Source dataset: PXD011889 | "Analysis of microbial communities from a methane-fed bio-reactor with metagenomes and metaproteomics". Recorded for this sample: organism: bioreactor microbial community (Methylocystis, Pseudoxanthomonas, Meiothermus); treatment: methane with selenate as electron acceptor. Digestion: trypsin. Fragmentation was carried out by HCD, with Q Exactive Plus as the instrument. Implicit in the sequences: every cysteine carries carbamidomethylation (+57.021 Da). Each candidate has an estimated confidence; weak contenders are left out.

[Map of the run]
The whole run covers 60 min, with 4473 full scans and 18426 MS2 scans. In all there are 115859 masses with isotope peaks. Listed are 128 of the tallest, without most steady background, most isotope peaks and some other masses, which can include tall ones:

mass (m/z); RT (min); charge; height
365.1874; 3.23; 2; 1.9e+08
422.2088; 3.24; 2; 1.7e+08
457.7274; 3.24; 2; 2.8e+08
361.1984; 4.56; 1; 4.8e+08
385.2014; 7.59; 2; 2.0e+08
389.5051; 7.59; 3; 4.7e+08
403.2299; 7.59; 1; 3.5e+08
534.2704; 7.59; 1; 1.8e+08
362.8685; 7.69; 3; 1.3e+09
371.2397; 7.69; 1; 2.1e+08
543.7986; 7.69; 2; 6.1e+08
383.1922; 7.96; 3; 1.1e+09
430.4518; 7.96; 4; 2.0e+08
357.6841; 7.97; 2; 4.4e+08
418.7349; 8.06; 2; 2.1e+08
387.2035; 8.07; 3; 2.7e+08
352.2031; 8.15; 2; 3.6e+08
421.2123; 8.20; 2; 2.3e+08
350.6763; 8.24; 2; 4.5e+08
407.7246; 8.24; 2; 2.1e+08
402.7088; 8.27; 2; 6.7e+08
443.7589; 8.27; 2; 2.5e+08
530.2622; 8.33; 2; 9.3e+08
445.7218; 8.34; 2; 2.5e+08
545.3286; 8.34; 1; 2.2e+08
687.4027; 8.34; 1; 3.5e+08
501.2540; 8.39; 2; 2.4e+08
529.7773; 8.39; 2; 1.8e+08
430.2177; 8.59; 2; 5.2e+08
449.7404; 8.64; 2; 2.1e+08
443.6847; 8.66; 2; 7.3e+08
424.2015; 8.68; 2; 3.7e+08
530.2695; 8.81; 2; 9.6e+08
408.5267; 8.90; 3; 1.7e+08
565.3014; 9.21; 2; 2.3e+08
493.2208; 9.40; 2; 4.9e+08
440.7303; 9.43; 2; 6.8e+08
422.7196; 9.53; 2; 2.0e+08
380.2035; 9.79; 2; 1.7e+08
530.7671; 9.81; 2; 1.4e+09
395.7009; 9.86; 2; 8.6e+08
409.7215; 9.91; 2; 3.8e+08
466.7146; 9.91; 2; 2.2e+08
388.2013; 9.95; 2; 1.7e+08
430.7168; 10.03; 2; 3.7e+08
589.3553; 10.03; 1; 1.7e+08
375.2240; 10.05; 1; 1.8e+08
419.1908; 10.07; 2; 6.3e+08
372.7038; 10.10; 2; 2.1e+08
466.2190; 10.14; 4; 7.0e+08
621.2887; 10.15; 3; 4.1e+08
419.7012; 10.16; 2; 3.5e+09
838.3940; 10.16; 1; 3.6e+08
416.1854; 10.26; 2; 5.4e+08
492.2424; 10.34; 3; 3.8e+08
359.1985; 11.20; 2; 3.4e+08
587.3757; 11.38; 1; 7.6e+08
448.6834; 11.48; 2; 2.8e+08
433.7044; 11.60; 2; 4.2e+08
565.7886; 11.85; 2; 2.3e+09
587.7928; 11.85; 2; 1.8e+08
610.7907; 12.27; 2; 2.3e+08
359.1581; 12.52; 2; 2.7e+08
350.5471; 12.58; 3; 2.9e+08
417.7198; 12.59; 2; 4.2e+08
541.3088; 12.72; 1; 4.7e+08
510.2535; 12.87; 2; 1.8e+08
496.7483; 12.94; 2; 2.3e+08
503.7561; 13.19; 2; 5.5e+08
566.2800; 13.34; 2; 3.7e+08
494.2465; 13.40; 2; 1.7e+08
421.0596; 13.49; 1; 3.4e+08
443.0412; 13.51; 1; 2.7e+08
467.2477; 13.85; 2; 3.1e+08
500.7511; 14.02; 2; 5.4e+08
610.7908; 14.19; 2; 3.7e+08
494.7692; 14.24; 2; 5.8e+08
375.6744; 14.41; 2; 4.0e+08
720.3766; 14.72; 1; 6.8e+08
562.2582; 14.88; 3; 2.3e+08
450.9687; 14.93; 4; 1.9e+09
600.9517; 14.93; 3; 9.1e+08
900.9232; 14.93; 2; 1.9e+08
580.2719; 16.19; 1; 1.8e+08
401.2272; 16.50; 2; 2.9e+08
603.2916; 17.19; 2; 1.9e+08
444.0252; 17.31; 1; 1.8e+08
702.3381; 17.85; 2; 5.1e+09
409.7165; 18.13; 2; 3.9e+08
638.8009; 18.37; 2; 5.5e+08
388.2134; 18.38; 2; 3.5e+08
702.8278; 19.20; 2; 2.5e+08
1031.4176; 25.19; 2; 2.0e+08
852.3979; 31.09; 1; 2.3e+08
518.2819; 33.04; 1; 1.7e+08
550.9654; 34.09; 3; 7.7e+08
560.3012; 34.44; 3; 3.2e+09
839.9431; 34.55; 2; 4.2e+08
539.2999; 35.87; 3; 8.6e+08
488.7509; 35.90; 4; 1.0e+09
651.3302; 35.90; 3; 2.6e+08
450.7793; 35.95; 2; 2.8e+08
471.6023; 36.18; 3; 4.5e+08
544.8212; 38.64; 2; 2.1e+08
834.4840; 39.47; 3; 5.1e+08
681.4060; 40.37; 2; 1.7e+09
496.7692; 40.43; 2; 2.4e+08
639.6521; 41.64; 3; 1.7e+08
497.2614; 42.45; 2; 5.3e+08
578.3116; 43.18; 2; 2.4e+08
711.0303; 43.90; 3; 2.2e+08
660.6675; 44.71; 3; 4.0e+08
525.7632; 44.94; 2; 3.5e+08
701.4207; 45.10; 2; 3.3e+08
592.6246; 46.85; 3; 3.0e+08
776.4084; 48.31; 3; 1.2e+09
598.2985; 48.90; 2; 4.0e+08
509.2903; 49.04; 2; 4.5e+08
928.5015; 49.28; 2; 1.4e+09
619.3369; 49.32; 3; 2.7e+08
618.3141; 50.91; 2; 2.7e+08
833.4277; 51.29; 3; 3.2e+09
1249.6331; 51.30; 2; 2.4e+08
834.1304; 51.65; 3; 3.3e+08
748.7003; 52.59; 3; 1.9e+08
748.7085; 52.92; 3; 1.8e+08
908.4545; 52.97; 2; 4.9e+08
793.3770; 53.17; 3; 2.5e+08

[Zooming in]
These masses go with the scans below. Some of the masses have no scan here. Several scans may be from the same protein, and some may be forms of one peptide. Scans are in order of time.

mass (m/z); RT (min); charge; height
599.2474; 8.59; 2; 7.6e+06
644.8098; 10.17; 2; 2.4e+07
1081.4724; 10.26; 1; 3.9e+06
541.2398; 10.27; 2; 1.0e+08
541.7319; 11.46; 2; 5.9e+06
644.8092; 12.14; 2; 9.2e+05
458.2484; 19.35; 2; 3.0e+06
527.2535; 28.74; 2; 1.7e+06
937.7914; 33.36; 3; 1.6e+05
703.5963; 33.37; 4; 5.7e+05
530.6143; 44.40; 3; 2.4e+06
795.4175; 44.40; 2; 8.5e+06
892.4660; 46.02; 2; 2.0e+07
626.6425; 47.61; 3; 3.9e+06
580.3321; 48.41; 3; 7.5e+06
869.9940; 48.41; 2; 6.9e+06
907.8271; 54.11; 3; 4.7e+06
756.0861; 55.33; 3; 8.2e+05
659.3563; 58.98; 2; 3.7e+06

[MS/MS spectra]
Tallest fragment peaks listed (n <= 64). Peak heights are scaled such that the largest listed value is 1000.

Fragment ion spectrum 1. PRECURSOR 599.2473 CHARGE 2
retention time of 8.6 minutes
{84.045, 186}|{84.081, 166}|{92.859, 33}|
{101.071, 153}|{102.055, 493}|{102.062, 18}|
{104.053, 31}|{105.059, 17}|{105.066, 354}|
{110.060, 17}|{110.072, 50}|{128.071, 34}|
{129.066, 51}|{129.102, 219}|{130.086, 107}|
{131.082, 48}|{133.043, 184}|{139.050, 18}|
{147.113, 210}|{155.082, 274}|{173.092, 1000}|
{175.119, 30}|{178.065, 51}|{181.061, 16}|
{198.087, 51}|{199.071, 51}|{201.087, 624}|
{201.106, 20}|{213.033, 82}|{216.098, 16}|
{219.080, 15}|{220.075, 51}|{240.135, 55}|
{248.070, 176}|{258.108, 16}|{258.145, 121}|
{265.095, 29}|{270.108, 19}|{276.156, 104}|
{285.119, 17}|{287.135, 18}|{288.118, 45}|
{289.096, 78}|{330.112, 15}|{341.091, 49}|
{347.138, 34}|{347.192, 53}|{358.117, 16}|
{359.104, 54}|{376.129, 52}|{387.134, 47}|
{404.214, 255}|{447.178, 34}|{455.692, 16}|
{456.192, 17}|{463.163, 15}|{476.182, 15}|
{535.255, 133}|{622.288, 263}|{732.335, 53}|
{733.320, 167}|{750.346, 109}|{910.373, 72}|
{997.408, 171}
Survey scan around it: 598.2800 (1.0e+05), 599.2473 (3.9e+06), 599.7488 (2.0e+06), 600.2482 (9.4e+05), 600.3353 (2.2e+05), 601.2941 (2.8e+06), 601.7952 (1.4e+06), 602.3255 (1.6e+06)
Peptide: AESCQSMGAEK
Match probability: 99%
Annotation:
- 173.092: a2
- 201.087: b2
- 102.055: imm E
- 622.288: y6
- 404.214: y4
- 129.102: y1-H2O
- 147.113: y1
- 84.045: imm E-H2O
- 133.043: imm C(cam)
- 248.070: internal SC
- 997.408: y9
- 733.320: y7-NH3
- 84.081: imm K-NH3
- 101.071: imm Q
- 535.255: y5
- 258.145: y2-H2O
- 750.346: y7
- 130.086: y1-NH3
- 276.156: y2
- 289.096: internal CQ
- 910.373: y8
- 347.192: y3
- 732.335: y7-H2O
- 376.129: internal SCQ
- 129.066: internal GA
- 198.087: internal QS-H2O
- 220.075: internal SC-CO
- 288.118: b3
- 447.178: y8-NH3++
- 347.138: internal QSM
- 104.053: imm M
- 270.108: b3-H2O
- 456.192: y8++ isotope
- 455.692: y8++
- 258.108: internal GAE
- 358.117: internal SCQ-H2O
- 216.098: internal QS
- 463.163: internal SCQS
- 219.080: internal SM

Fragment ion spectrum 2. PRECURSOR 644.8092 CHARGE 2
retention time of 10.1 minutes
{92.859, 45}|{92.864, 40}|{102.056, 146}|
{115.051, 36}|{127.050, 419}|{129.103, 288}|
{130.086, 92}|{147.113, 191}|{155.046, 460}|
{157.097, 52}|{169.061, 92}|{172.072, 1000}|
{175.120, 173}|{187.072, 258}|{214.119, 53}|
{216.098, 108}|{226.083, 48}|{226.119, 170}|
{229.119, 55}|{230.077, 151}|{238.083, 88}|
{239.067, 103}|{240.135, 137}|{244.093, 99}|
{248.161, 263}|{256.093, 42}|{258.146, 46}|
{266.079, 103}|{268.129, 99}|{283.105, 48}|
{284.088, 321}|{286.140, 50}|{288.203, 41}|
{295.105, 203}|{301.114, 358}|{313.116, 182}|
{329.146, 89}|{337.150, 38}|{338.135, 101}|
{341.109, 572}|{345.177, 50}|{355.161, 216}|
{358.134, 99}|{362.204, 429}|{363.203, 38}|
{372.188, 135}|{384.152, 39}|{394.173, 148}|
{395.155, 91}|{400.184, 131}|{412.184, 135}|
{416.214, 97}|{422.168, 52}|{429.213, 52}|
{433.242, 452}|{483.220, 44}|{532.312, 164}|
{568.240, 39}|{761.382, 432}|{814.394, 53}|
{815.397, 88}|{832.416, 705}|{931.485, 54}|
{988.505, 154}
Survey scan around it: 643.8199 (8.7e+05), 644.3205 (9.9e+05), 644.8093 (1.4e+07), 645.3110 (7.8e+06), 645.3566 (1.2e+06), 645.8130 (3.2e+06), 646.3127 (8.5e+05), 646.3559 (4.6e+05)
Peptide: GNEGVANN[Deamidated]VANTK
Match probability: 65%
Lower-ranked matches: GNEGVAN[Deamidated]NVANTK, 30%
Too few site-determining ions to place the modification firmly.
Annotation for the leading candidate:
- 172.072: b2
- 832.416: y8
- 341.109: b4-NH3
- 155.046: b2-NH3
- 433.242: y4
- 761.382: y7
- 362.204: y3
- 301.114: b3
- 284.088: b3-NH3
- 129.103: y1-H2O
- 248.161: y2
- 187.072: internal EG
- 147.113: y1
- 532.312: y5
- 988.505: y10
- 230.077: internal NN[Deamidated]
- 102.056: imm E
- 372.188: y7-H2O++
- 400.184: internal NEGV
- 216.098: internal NT
- 358.134: b4
- 244.093: internal NE
- 268.129: internal EGV-H2O
- 416.214: y4-NH3
- 130.086: y1-NH3
- 169.061: internal EG-H2O
- 329.146: internal NN[Deamidated]V
- 815.397: y8-NH3
- 931.485: y9
- 157.097: internal GV
- 286.140: internal EGV
- 345.177: y3-NH3
- 283.105: b3-H2O
- 226.083: internal NE-H2O

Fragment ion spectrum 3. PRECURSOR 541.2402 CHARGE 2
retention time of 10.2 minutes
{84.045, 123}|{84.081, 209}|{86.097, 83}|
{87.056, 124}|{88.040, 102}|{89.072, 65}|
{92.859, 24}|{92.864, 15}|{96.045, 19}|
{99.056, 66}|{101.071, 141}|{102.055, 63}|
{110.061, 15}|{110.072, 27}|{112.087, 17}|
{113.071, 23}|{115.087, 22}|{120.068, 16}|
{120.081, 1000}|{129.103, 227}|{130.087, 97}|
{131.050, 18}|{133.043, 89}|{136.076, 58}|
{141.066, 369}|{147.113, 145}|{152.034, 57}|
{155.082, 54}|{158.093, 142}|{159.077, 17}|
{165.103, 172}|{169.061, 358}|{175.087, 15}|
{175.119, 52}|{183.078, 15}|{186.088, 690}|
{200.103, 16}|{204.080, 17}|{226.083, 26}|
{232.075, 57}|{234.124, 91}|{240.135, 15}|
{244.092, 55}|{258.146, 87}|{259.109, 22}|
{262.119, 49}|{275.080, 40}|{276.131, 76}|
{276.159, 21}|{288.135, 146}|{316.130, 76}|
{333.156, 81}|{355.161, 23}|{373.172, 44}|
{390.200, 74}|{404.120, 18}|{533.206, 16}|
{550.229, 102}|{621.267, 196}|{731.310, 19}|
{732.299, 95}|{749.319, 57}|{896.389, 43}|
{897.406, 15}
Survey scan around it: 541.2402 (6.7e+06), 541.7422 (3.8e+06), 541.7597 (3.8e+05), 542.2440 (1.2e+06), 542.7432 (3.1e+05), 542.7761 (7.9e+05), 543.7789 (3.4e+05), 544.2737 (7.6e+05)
Peptide: ANFQACNEK
Match probability: 99%
Annotation:
- 120.081: imm F
- 186.088: b2
- 169.061: b2-NH3
- 129.103: y1-H2O
- 84.081: imm K-NH3
- 621.267: y5
- 147.113: y1
- 158.093: a2
- 101.071: imm Q
- 87.056: imm N
- 84.045: imm E-H2O
- 550.229: y4
- 130.087: y1-NH3
- 732.299: y6-NH3
- 234.124: internal NF-CO
- 133.043: imm C(cam)
- 258.146: y2-H2O
- 333.156: b3
- 316.130: b3-NH3
- 390.200: y3
- 102.055: imm E
- 232.075: internal AC
- 749.319: y6
- 244.092: internal NE
- 262.119: internal NF
- 373.172: y3-NH3
- 896.389: y7
- 275.080: internal CN
- 226.083: internal NE-H2O
- 276.159: y2
- 731.310: y6-H2O
- 204.080: internal AC-CO
- 200.103: internal QA
- 533.206: y4-NH3

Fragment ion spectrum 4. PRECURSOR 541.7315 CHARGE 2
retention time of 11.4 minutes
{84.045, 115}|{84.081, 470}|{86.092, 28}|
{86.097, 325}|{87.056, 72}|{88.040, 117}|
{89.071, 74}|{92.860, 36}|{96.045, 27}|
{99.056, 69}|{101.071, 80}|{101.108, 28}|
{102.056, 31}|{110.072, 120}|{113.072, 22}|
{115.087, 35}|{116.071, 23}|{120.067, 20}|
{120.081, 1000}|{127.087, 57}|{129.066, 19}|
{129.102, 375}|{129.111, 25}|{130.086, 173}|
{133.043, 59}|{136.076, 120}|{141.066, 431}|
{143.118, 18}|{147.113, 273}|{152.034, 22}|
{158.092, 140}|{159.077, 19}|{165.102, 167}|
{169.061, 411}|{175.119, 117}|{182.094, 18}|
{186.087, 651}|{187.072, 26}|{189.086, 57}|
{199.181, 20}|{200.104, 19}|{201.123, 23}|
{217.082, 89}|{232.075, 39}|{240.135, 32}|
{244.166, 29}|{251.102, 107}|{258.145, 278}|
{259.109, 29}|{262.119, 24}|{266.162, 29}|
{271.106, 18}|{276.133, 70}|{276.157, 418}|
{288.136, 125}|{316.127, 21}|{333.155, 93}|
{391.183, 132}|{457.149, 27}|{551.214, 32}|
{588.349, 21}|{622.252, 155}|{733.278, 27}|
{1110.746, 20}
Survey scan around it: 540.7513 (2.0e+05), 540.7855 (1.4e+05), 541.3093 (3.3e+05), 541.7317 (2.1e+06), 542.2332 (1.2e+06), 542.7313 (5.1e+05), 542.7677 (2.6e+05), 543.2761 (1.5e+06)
Compared with scan 3, this peptide measures about 0.98 Da heavier. Shared peaks include that scan's b2, b3, y1 and y2. Shifted by that mass: that scan's y3 to 391.183, y4 to 551.214, y5 to 622.252.
Peptide: ANFQACN[Deamidated]EK
Match probability: 99%
Annotation:
- 120.081: imm F
- 186.087: b2
- 84.081: imm K-NH3
- 276.157: y2
- 169.061: b2-NH3
- 129.102: y1-H2O
- 258.145: y2-H2O
- 147.113: y1
- 130.086: y1-NH3
- 622.252: y5
- 158.092: a2
- 391.183: y3
- 84.045: imm E-H2O
- 333.155: b3
- 101.071: imm Q
- 87.056: imm N
- 276.133: internal FQ
- 133.043: imm C(cam)
- 232.075: internal AC
- 551.214: y4
- 102.056: imm E
- 101.108: imm K
- 733.278: y6-NH3
- 262.119: internal NF
- 316.127: b3-NH3
- 200.104: internal QA

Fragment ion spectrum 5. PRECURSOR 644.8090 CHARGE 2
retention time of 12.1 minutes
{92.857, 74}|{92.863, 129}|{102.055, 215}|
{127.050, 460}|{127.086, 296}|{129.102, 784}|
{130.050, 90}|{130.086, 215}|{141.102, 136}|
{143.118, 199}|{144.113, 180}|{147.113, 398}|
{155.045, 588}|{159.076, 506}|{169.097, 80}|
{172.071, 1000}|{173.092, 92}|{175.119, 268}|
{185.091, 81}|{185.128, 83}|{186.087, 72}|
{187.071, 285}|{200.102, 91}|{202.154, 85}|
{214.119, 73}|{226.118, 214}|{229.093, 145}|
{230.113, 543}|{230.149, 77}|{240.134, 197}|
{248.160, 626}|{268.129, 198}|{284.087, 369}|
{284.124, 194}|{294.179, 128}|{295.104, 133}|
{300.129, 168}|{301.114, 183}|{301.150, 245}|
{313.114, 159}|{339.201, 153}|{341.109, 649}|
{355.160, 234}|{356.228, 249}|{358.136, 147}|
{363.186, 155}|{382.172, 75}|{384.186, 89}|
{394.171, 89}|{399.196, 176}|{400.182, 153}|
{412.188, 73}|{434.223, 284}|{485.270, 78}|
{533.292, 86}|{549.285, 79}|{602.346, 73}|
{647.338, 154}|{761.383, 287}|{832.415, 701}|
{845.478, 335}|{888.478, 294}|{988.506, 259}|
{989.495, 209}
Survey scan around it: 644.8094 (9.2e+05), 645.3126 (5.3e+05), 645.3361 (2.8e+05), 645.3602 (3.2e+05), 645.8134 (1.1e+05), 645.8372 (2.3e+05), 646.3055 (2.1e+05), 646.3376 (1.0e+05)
Peptide: GNEGVANNVAN[Deamidated]TK
Match probability: 99%
Annotation:
- 172.071: b2
- 129.102: y1-H2O
- 832.415: y8
- 341.109: b4-NH3
- 248.160: y2
- 155.045: b2-NH3
- 159.076: internal EG-CO
- 147.113: y1
- 284.087: b3-NH3
- 761.383: y7
- 187.071: internal EG
- 434.223: y4
- 988.506: y10
- 102.055: imm E
- 130.086: y1-NH3
- 301.114: b3
- 399.196: internal VANN
- 300.129: internal ANN
- 363.186: y3
- 647.338: y6
- 400.182: internal NEGV
- 358.136: b4
- 229.093: internal NN
- 533.292: y5
- 230.149: y2-H2O
- 214.119: internal NV
- 186.087: internal AN

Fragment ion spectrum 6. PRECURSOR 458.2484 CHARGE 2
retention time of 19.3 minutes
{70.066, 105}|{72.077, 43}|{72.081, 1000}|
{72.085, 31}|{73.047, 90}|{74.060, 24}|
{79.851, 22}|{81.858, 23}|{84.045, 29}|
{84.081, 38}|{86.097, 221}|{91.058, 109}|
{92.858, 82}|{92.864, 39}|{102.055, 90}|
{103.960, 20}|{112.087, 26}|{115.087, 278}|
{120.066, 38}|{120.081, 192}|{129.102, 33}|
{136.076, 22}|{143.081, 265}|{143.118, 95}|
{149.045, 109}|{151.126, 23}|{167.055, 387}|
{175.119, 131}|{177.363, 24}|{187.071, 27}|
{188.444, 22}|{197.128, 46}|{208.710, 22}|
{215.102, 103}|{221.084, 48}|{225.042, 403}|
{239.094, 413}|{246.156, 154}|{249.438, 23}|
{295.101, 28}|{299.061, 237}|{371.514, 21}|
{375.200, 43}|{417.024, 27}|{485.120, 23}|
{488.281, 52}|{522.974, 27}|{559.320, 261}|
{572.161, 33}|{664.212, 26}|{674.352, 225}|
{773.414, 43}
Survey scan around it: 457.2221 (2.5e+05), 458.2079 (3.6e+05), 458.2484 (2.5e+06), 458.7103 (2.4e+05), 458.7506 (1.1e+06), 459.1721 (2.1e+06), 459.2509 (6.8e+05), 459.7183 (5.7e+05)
Peptide: AAVDALEAR
Match probability: 99%
Annotation:
- 72.081: imm V
- 115.087: a2
- 143.081: b2
- 559.320: y5
- 674.352: y6
- 86.097: imm L/I
- 246.156: y2
- 175.119: y1
- 215.102: internal VD
- 102.055: imm E
- 488.281: y4
- 375.200: y3
- 773.414: y7
- 84.045: imm E-H2O
- 187.071: internal DA
- 112.087: imm R-NH3

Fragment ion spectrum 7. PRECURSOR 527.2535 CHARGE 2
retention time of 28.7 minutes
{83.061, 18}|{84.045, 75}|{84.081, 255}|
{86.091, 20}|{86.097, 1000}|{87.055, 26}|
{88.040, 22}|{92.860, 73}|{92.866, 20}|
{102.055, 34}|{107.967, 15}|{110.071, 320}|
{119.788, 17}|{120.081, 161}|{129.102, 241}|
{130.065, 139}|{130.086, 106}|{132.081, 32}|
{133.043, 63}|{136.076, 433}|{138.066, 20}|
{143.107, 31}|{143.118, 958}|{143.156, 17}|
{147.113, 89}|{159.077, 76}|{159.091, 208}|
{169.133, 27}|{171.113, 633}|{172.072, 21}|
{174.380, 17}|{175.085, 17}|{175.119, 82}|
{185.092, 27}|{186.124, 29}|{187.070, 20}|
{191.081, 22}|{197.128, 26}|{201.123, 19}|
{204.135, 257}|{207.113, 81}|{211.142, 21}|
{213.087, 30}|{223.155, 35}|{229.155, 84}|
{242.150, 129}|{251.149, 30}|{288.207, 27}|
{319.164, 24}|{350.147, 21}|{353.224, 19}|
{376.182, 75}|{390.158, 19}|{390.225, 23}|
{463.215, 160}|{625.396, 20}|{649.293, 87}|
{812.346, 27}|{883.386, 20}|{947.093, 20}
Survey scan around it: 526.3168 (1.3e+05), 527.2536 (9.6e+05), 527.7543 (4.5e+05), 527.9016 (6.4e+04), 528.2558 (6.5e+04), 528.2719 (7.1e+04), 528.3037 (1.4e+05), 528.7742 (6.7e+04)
Peptide: GLAYWSGDGK
Match probability: 75%
Annotation:
- 86.097: imm L/I
- 143.118: a2
- 171.113: b2
- 136.076: imm Y
- 204.135: y2
- 84.081: imm K-NH3
- 129.102: y1-H2O
- 159.091: imm W
- 463.215: y5
- 242.150: b3
- 130.086: y1-NH3
- 147.113: y1
- 649.293: y6
- 376.182: y4
- 186.124: y2-H2O
- 319.164: y3
- 88.040: imm D
- 350.147: internal YW
- 883.386: y8

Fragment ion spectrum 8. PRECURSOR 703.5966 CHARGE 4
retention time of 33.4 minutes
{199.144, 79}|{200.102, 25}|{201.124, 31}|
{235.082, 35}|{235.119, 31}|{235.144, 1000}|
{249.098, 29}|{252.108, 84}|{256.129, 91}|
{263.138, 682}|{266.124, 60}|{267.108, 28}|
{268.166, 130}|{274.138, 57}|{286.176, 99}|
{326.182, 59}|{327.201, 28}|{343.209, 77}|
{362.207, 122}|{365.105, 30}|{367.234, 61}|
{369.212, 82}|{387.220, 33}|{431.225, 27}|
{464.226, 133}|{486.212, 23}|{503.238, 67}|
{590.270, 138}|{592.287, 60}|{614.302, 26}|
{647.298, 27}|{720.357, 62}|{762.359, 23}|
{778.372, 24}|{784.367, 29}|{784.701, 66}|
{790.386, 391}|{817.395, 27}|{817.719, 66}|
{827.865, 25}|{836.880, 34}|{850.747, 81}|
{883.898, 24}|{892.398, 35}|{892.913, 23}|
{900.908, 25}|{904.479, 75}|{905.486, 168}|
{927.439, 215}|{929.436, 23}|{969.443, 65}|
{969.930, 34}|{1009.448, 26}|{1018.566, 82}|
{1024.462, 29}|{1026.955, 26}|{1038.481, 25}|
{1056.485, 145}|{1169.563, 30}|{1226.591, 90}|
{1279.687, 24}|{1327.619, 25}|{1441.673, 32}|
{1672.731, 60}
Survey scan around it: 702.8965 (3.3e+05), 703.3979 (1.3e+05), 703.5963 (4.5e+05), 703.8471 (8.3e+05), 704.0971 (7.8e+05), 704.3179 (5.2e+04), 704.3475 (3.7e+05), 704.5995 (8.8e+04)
Peptide: VYVVSVLNHQCANTGLEHSLSCPAR
Match probability: 99%
Annotation:
- 235.144: a2
- 263.138: b2
- 790.386: y7
- 927.439: y8
- 1056.485: y9
- 590.270: y5
- 464.226: y8++
- 268.166: internal VVS-H2O
- 362.207: b3
- 286.176: internal VVS
- 1226.591: y11
- 252.108: internal NH
- 199.144: internal VV
- 343.209: y3
- 503.238: y4
- 784.701: y21+++ isotope
- 969.443: y17++
- 266.124: internal HQ
- 1672.731: y15
- 326.182: y3-NH3
- 892.398: y16-NH3++
- 836.880: y15++
- 1441.673: y13
- 201.124: internal SL
- 1169.563: y10
- 784.367: y21+++
- 249.098: internal EH-H2O
- 267.108: internal EH
- 327.201: internal VLN
- 817.395: y22+++
- 900.908: y16++
- 827.865: y15-H2O++
- 1038.481: y9-H2O
- 486.212: y4-NH3

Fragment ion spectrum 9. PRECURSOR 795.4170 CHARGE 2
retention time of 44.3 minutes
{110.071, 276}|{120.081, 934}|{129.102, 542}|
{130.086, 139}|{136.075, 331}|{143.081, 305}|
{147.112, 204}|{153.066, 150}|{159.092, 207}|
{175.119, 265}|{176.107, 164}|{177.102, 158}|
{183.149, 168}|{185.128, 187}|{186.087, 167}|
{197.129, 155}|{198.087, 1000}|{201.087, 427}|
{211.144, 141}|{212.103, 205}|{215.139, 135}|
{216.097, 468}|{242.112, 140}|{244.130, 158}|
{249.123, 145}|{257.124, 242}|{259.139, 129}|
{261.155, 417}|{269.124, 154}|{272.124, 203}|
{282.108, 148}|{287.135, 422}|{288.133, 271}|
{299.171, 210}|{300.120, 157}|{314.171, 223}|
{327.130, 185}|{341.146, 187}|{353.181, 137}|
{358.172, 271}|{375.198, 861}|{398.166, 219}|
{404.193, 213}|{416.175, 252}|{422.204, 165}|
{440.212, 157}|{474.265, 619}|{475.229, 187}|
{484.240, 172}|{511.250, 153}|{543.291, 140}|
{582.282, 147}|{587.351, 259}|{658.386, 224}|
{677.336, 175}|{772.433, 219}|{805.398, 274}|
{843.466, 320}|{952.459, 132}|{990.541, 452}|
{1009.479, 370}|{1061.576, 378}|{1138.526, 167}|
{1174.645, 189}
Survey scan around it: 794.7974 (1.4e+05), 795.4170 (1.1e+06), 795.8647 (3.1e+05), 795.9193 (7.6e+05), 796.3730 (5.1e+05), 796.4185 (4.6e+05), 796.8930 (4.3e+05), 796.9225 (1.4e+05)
Peptide: GSAAELAFANALVNNK
Match probability: 99%
Annotation:
- 198.087: b3-H2O
- 120.081: imm F
- 375.198: y3
- 474.265: y4
- 129.102: y1-H2O
- 216.097: b3
- 990.541: y9
- 201.087: internal AE
- 287.135: b4
- 261.155: y2
- 1061.576: y10
- 843.466: y8
- 143.081: internal AA
- 358.172: y3-NH3
- 587.351: y5
- 416.175: b5
- 257.124: internal ANA
- 658.386: y6
- 314.171: internal AEL
- 772.433: y7
- 398.166: b5-H2O
- 404.193: internal AFAN
- 299.171: internal NAL
- 147.112: y1
- 272.124: internal AAE
- 1174.645: y11
- 185.128: internal LA
- 186.087: internal AN
- 244.130: y2-NH3
- 269.124: b4-H2O
- 511.250: b6-H2O
- 582.282: b7-H2O
- 130.086: y1-NH3
- 259.139: a4

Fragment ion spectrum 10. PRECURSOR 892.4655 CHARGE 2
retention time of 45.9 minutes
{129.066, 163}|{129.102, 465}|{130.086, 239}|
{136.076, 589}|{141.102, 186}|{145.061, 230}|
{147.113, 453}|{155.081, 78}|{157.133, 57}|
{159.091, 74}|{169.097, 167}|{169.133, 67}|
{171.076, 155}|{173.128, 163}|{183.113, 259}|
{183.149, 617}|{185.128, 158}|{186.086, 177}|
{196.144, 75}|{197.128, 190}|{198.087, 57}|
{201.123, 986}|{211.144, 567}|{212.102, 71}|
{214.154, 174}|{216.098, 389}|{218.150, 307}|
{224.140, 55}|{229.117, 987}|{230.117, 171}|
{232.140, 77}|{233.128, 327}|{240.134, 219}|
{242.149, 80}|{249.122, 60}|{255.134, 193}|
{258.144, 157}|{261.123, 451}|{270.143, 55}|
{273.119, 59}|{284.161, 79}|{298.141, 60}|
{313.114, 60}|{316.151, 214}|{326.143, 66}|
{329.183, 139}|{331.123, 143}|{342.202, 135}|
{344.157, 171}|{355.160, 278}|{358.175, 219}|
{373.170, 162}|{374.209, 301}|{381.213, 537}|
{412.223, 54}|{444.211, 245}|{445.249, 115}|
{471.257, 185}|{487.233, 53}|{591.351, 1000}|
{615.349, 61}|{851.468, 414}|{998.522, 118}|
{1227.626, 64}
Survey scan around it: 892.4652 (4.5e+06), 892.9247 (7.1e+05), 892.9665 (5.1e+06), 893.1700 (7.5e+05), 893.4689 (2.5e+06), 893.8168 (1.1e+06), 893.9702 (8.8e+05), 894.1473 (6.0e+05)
Peptide: LDISGAGATFPYPIYAK
Match probability: 50%
Lower-ranked matches: IDISGAGATFPYPIYAK, 45%
Mass alone cannot separate the I and L versions.
Annotation for the leading candidate:
- 591.351: y5
- 229.117: b2
- 201.123: a2
- 136.076: imm Y
- 381.213: y3
- 129.102: y1-H2O
- 147.113: y1
- 851.468: y7
- 216.098: internal SGA
- 218.150: y2
- 374.209: internal YPI
- 130.086: y1-NH3
- 240.134: internal ISG-H2O
- 358.175: internal PYP
- 316.151: internal DIS
- 471.257: internal PYPI
- 186.086: internal GAG
- 373.170: internal DISG
- 258.144: internal ISG
- 329.183: internal ISGA
- 342.202: b3
- 1227.626: y11
- 298.141: internal DIS-H2O
- 273.119: internal SGAG
- 198.087: internal SGA-H2O

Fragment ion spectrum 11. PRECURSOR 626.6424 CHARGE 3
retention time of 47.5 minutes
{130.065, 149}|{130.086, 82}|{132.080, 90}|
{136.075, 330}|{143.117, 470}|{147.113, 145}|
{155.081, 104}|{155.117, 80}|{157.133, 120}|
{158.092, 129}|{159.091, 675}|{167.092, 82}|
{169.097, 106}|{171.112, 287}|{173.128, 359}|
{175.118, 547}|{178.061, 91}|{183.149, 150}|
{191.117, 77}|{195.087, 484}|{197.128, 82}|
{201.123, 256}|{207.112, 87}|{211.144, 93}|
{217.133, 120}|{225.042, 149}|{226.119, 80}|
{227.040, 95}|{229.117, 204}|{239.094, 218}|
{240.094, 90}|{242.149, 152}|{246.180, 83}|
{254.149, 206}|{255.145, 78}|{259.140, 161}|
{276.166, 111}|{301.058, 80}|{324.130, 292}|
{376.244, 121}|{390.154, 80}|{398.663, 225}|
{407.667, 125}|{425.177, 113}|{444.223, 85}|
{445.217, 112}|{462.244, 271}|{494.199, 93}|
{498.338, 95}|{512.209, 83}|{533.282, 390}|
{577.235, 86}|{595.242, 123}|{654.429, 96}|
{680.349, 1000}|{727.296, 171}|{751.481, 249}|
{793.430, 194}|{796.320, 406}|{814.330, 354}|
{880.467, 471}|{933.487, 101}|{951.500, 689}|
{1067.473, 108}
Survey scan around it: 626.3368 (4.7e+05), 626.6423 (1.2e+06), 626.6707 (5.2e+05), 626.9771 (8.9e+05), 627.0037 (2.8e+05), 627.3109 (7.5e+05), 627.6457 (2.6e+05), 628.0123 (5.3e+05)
Peptide: GHETSTNSIASIFAWTR
Match probability: 99%
Annotation:
- 680.349: y5
- 951.500: y8
- 159.091: imm W
- 175.118: y1
- 195.087: b2
- 880.467: y7
- 796.320: b8-H2O
- 533.282: y4
- 173.128: internal SI-CO
- 814.330: b8
- 324.130: b3
- 462.244: y3
- 201.123: internal SI
- 398.663: b8-H2O++
- 793.430: y6
- 727.296: b7
- 259.140: y2-NH3
- 158.092: y1-NH3
- 407.667: b8++
- 595.242: b6-H2O
- 425.177: b4
- 445.217: y3-NH3
- 276.166: y2
- 1067.473: b11-H2O
- 933.487: y8-H2O
- 494.199: b5-H2O
- 512.209: b5
- 167.092: a2

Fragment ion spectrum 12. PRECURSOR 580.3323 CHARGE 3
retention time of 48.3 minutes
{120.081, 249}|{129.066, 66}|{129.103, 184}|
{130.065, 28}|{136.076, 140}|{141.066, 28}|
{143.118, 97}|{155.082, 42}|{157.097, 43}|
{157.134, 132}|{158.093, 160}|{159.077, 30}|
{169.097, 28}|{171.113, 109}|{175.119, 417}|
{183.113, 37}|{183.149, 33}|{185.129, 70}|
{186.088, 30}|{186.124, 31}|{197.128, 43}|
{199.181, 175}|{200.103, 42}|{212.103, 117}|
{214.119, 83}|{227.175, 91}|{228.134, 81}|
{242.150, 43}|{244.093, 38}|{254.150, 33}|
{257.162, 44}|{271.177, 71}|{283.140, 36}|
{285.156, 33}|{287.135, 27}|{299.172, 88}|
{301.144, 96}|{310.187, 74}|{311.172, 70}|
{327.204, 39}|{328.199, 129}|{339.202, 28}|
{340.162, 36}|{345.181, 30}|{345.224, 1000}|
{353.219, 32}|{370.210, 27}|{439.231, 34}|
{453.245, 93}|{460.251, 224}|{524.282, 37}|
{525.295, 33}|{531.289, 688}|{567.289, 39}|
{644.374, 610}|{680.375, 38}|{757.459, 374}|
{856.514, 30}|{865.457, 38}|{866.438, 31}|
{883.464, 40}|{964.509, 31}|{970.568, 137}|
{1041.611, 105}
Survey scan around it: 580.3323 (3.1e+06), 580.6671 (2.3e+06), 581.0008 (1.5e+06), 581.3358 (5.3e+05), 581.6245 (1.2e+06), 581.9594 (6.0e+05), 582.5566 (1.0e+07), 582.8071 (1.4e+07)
Peptide: GALGTAAGVAGGVLLADGIR
Match probability: 98%
Annotation:
- 345.224: y3
- 531.289: y5
- 644.374: y6
- 175.119: y1
- 757.459: y7
- 460.251: y4
- 129.103: internal GV-CO
- 199.181: internal LL-CO
- 158.093: y1-NH3
- 970.568: y10
- 157.134: internal AL-CO
- 328.199: y3-NH3
- 171.113: internal LG
- 1041.611: y11
- 143.118: internal LG-CO
- 453.245: b6-H2O
- 227.175: internal LL
- 299.172: b4
- 214.119: internal GGV
- 228.134: internal AGV
- 271.177: y2-NH3
- 185.129: internal AL
- 129.066: b2
- 242.150: b3
- 157.097: internal GV
- 200.103: internal AAG
- 883.464: b12
- 327.204: internal GGVL
- 680.375: b9-H2O
- 865.457: b12-H2O
- 244.093: internal ADG
- 524.282: b7-H2O
- 285.156: internal GVAG
- 159.077: internal GT
- 186.088: internal AGG
- 141.066: internal GT-H2O

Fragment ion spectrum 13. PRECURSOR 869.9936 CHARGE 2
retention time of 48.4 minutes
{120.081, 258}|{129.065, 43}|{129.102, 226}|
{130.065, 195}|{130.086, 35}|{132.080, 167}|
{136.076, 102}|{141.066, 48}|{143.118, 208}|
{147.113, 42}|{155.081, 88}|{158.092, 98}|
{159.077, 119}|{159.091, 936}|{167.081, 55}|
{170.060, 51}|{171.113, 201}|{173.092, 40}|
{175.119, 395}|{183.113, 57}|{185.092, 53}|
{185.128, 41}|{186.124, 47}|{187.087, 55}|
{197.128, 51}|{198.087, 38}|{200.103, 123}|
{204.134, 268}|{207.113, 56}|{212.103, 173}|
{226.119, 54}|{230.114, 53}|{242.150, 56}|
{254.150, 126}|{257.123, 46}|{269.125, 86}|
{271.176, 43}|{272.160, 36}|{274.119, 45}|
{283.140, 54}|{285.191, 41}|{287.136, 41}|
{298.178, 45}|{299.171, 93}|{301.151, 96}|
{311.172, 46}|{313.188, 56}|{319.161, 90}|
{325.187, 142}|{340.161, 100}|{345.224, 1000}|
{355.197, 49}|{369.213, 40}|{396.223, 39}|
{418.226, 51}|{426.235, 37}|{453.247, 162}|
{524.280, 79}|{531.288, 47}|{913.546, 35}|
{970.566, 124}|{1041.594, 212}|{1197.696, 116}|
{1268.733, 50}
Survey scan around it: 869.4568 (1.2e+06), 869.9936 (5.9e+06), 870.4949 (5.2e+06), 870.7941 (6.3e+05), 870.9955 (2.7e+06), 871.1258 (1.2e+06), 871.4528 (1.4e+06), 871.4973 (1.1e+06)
Same neutral mass as scan 12, in a different charge state and at about the same time. Recurring here: scan 12's b2, b3, b4, y1, y3, y5 and y10.
Peptide: GALGTAAGVAGGVLLADGIR
Match probability: 99%
Annotation:
- 345.224: y3
- 175.119: y1
- 212.103: internal GTA-H2O
- 453.247: b6-H2O
- 254.150: internal LGT-H2O
- 970.566: y10
- 200.103: internal AAG
- 1197.696: y13
- 158.092: y1-NH3
- 301.151: internal GTAA
- 299.171: b4
- 524.280: b7-H2O
- 242.150: b3
- 230.114: internal GTA
- 1268.733: y14
- 531.288: y5
- 271.176: y2-NH3
- 129.065: b2
- 272.160: internal LGT
- 913.546: y9

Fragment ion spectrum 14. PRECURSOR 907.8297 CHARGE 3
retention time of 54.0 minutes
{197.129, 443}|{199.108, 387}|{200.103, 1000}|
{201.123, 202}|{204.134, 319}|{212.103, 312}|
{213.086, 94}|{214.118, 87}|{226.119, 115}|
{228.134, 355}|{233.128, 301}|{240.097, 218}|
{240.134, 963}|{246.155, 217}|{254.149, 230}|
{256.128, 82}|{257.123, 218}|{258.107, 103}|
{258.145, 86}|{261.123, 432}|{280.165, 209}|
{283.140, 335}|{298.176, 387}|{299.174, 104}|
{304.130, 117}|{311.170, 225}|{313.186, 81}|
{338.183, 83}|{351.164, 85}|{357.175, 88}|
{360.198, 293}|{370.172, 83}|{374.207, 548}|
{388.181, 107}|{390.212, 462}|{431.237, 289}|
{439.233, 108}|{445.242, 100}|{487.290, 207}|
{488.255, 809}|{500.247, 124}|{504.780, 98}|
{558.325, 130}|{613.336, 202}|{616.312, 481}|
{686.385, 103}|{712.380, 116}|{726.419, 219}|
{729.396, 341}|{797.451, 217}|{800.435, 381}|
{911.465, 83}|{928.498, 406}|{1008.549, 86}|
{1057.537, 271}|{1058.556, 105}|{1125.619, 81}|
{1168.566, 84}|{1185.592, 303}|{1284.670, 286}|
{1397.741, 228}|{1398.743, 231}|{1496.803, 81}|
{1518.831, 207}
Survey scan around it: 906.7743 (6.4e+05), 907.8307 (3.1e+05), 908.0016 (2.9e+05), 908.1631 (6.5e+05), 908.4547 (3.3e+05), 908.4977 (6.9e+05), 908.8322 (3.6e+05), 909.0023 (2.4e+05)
Peptide: not identified

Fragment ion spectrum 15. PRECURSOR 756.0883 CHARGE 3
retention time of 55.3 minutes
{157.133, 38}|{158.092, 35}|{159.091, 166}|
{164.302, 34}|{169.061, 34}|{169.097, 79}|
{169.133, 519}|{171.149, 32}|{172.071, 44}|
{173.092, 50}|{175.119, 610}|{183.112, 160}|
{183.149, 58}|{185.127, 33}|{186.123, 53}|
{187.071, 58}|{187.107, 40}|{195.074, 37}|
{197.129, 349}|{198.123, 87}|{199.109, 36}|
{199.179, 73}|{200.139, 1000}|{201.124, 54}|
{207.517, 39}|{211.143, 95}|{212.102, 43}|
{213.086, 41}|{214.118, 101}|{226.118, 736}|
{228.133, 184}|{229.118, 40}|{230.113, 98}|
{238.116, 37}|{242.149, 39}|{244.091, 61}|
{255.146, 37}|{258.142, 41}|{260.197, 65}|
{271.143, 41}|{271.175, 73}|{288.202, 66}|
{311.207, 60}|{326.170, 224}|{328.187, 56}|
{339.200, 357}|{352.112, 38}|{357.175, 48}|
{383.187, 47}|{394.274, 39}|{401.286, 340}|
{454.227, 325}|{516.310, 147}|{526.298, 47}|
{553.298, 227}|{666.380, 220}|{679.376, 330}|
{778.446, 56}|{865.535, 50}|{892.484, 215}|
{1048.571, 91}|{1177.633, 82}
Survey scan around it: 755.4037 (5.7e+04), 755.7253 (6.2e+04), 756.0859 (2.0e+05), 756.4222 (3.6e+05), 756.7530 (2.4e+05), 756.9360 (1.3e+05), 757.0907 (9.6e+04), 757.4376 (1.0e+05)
Peptide: NIPQIDVLPVEGVNVYDIIR
Match probability: 99%
Annotation:
- 200.139: a2
- 175.119: y1
- 339.200: internal IPQ
- 401.286: y3
- 679.376: y5
- 454.227: internal PQID
- 553.298: internal PQIDV
- 326.170: internal PVE
- 666.380: internal PQIDVL
- 892.484: y7
- 228.133: b2
- 516.310: y4
- 1048.571: y9
- 271.175: y2-NH3
- 288.202: y2
- 328.187: internal IDV
- 778.446: y6
- 357.175: internal QID
- 158.092: y1-NH3

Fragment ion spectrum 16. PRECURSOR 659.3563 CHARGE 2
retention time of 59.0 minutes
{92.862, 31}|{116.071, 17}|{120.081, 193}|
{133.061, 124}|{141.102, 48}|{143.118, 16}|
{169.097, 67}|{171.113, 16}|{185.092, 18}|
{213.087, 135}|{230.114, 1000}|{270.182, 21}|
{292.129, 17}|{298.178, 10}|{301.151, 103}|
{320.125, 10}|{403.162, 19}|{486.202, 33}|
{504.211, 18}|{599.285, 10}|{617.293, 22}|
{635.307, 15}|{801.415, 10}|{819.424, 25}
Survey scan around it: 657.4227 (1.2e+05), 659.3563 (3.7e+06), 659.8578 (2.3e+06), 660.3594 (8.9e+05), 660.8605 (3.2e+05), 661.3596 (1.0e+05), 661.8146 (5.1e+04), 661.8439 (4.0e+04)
Peptide: DGFTTLLAVVAPN
Match probability: 99%
Annotation:
- 230.114: y2
- 120.081: imm F
- 213.087: y2-NH3
- 133.061: y1
- 301.151: y3
- 169.097: internal AP
- 141.102: internal AP-CO
- 819.424: b8
- 617.293: b6-H2O
- 270.182: internal AVV
- 403.162: b4-H2O
- 504.211: b5-H2O
- 292.129: a3
- 171.113: internal AV
- 143.118: internal AV-CO
- 635.307: b6
- 801.415: b8-H2O
- 320.125: b3

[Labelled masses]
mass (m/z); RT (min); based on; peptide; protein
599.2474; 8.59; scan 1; AESCQSMGAEK; fdsG
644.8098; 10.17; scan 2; GNEGVANN[Deamidated]VANTK (site uncertain); Phosphate-binding protein PstS (A0A9W6LQJ7)
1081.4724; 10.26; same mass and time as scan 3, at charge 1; ANFQACNEK; Uncharacterized protein (A0A9W6LQ94)
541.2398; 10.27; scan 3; ANFQACNEK; Uncharacterized protein (A0A9W6LQ94)
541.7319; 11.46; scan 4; ANFQACN[Deamidated]EK; Uncharacterized protein (A0A9W6LQ94)
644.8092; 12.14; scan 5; GNEGVANNVAN[Deamidated]TK; Phosphate-binding protein PstS (A0A9W6LQJ7)
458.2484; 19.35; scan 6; AAVDALEAR; rplD
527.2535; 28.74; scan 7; GLAYWSGDGK (uncertain); -
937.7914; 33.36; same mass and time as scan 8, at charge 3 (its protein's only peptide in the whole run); VYVVSVLNHQCANTGLEHSLSCPAR; Uncharacterized protein (A0A3G8MA61) (rests on one peptide)
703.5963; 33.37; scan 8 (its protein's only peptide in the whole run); VYVVSVLNHQCANTGLEHSLSCPAR; Uncharacterized protein (A0A3G8MA61) (rests on one peptide)
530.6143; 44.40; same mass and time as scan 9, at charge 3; GSAAELAFANALVNNK; 5,6,7,8-tetrahydromethanopterin hydro-lyase (A0A9W6LT66)
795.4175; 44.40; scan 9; GSAAELAFANALVNNK; 5,6,7,8-tetrahydromethanopterin hydro-lyase (A0A9W6LT66)
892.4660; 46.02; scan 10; LDISGAGATFPYPIYAK (I or L uncertain); Phosphate-binding protein PstS (A0A9W6LQJ7)
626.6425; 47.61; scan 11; GHETSTNSIASIFAWTR; icd
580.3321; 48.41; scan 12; GALGTAAGVAGGVLLADGIR; DUF2076 domain-containing protein (A0A3G8M6B8)
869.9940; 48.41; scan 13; GALGTAAGVAGGVLLADGIR; DUF2076 domain-containing protein (A0A3G8M6B8)
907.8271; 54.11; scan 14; unknown; -
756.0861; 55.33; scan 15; NIPQIDVLPVEGVNVYDIIR; rplD
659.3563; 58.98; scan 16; DGFTTLLAVVAPN; 5,6,7,8-tetrahydromethanopterin hydro-lyase (A0A9W6LT66)

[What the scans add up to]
- Scans 2, 5 and 10: 2 peptides of Phosphate-binding protein PstS (pstS_1, A0A9W6LQJ7, Methylocystis echinoides). These scans cover residues 31-47 and 205-217 of its 352 residues.
- Scans 6 and 15: 2 peptides of Large ribosomal subunit protein uL4 (rplD, A0A9W6GXE9, Methylocystis echinoides). These scans cover residues 168-187 and 196-204 of its 206 residues.
- Scans 9 and 16: 2 peptides of 5,6,7,8-tetrahydromethanopterin hydro-lyase (LMG27198_07850, A0A9W6LT66, Methylocystis echinoides). These scans cover residues 31-59 of its 169 residues.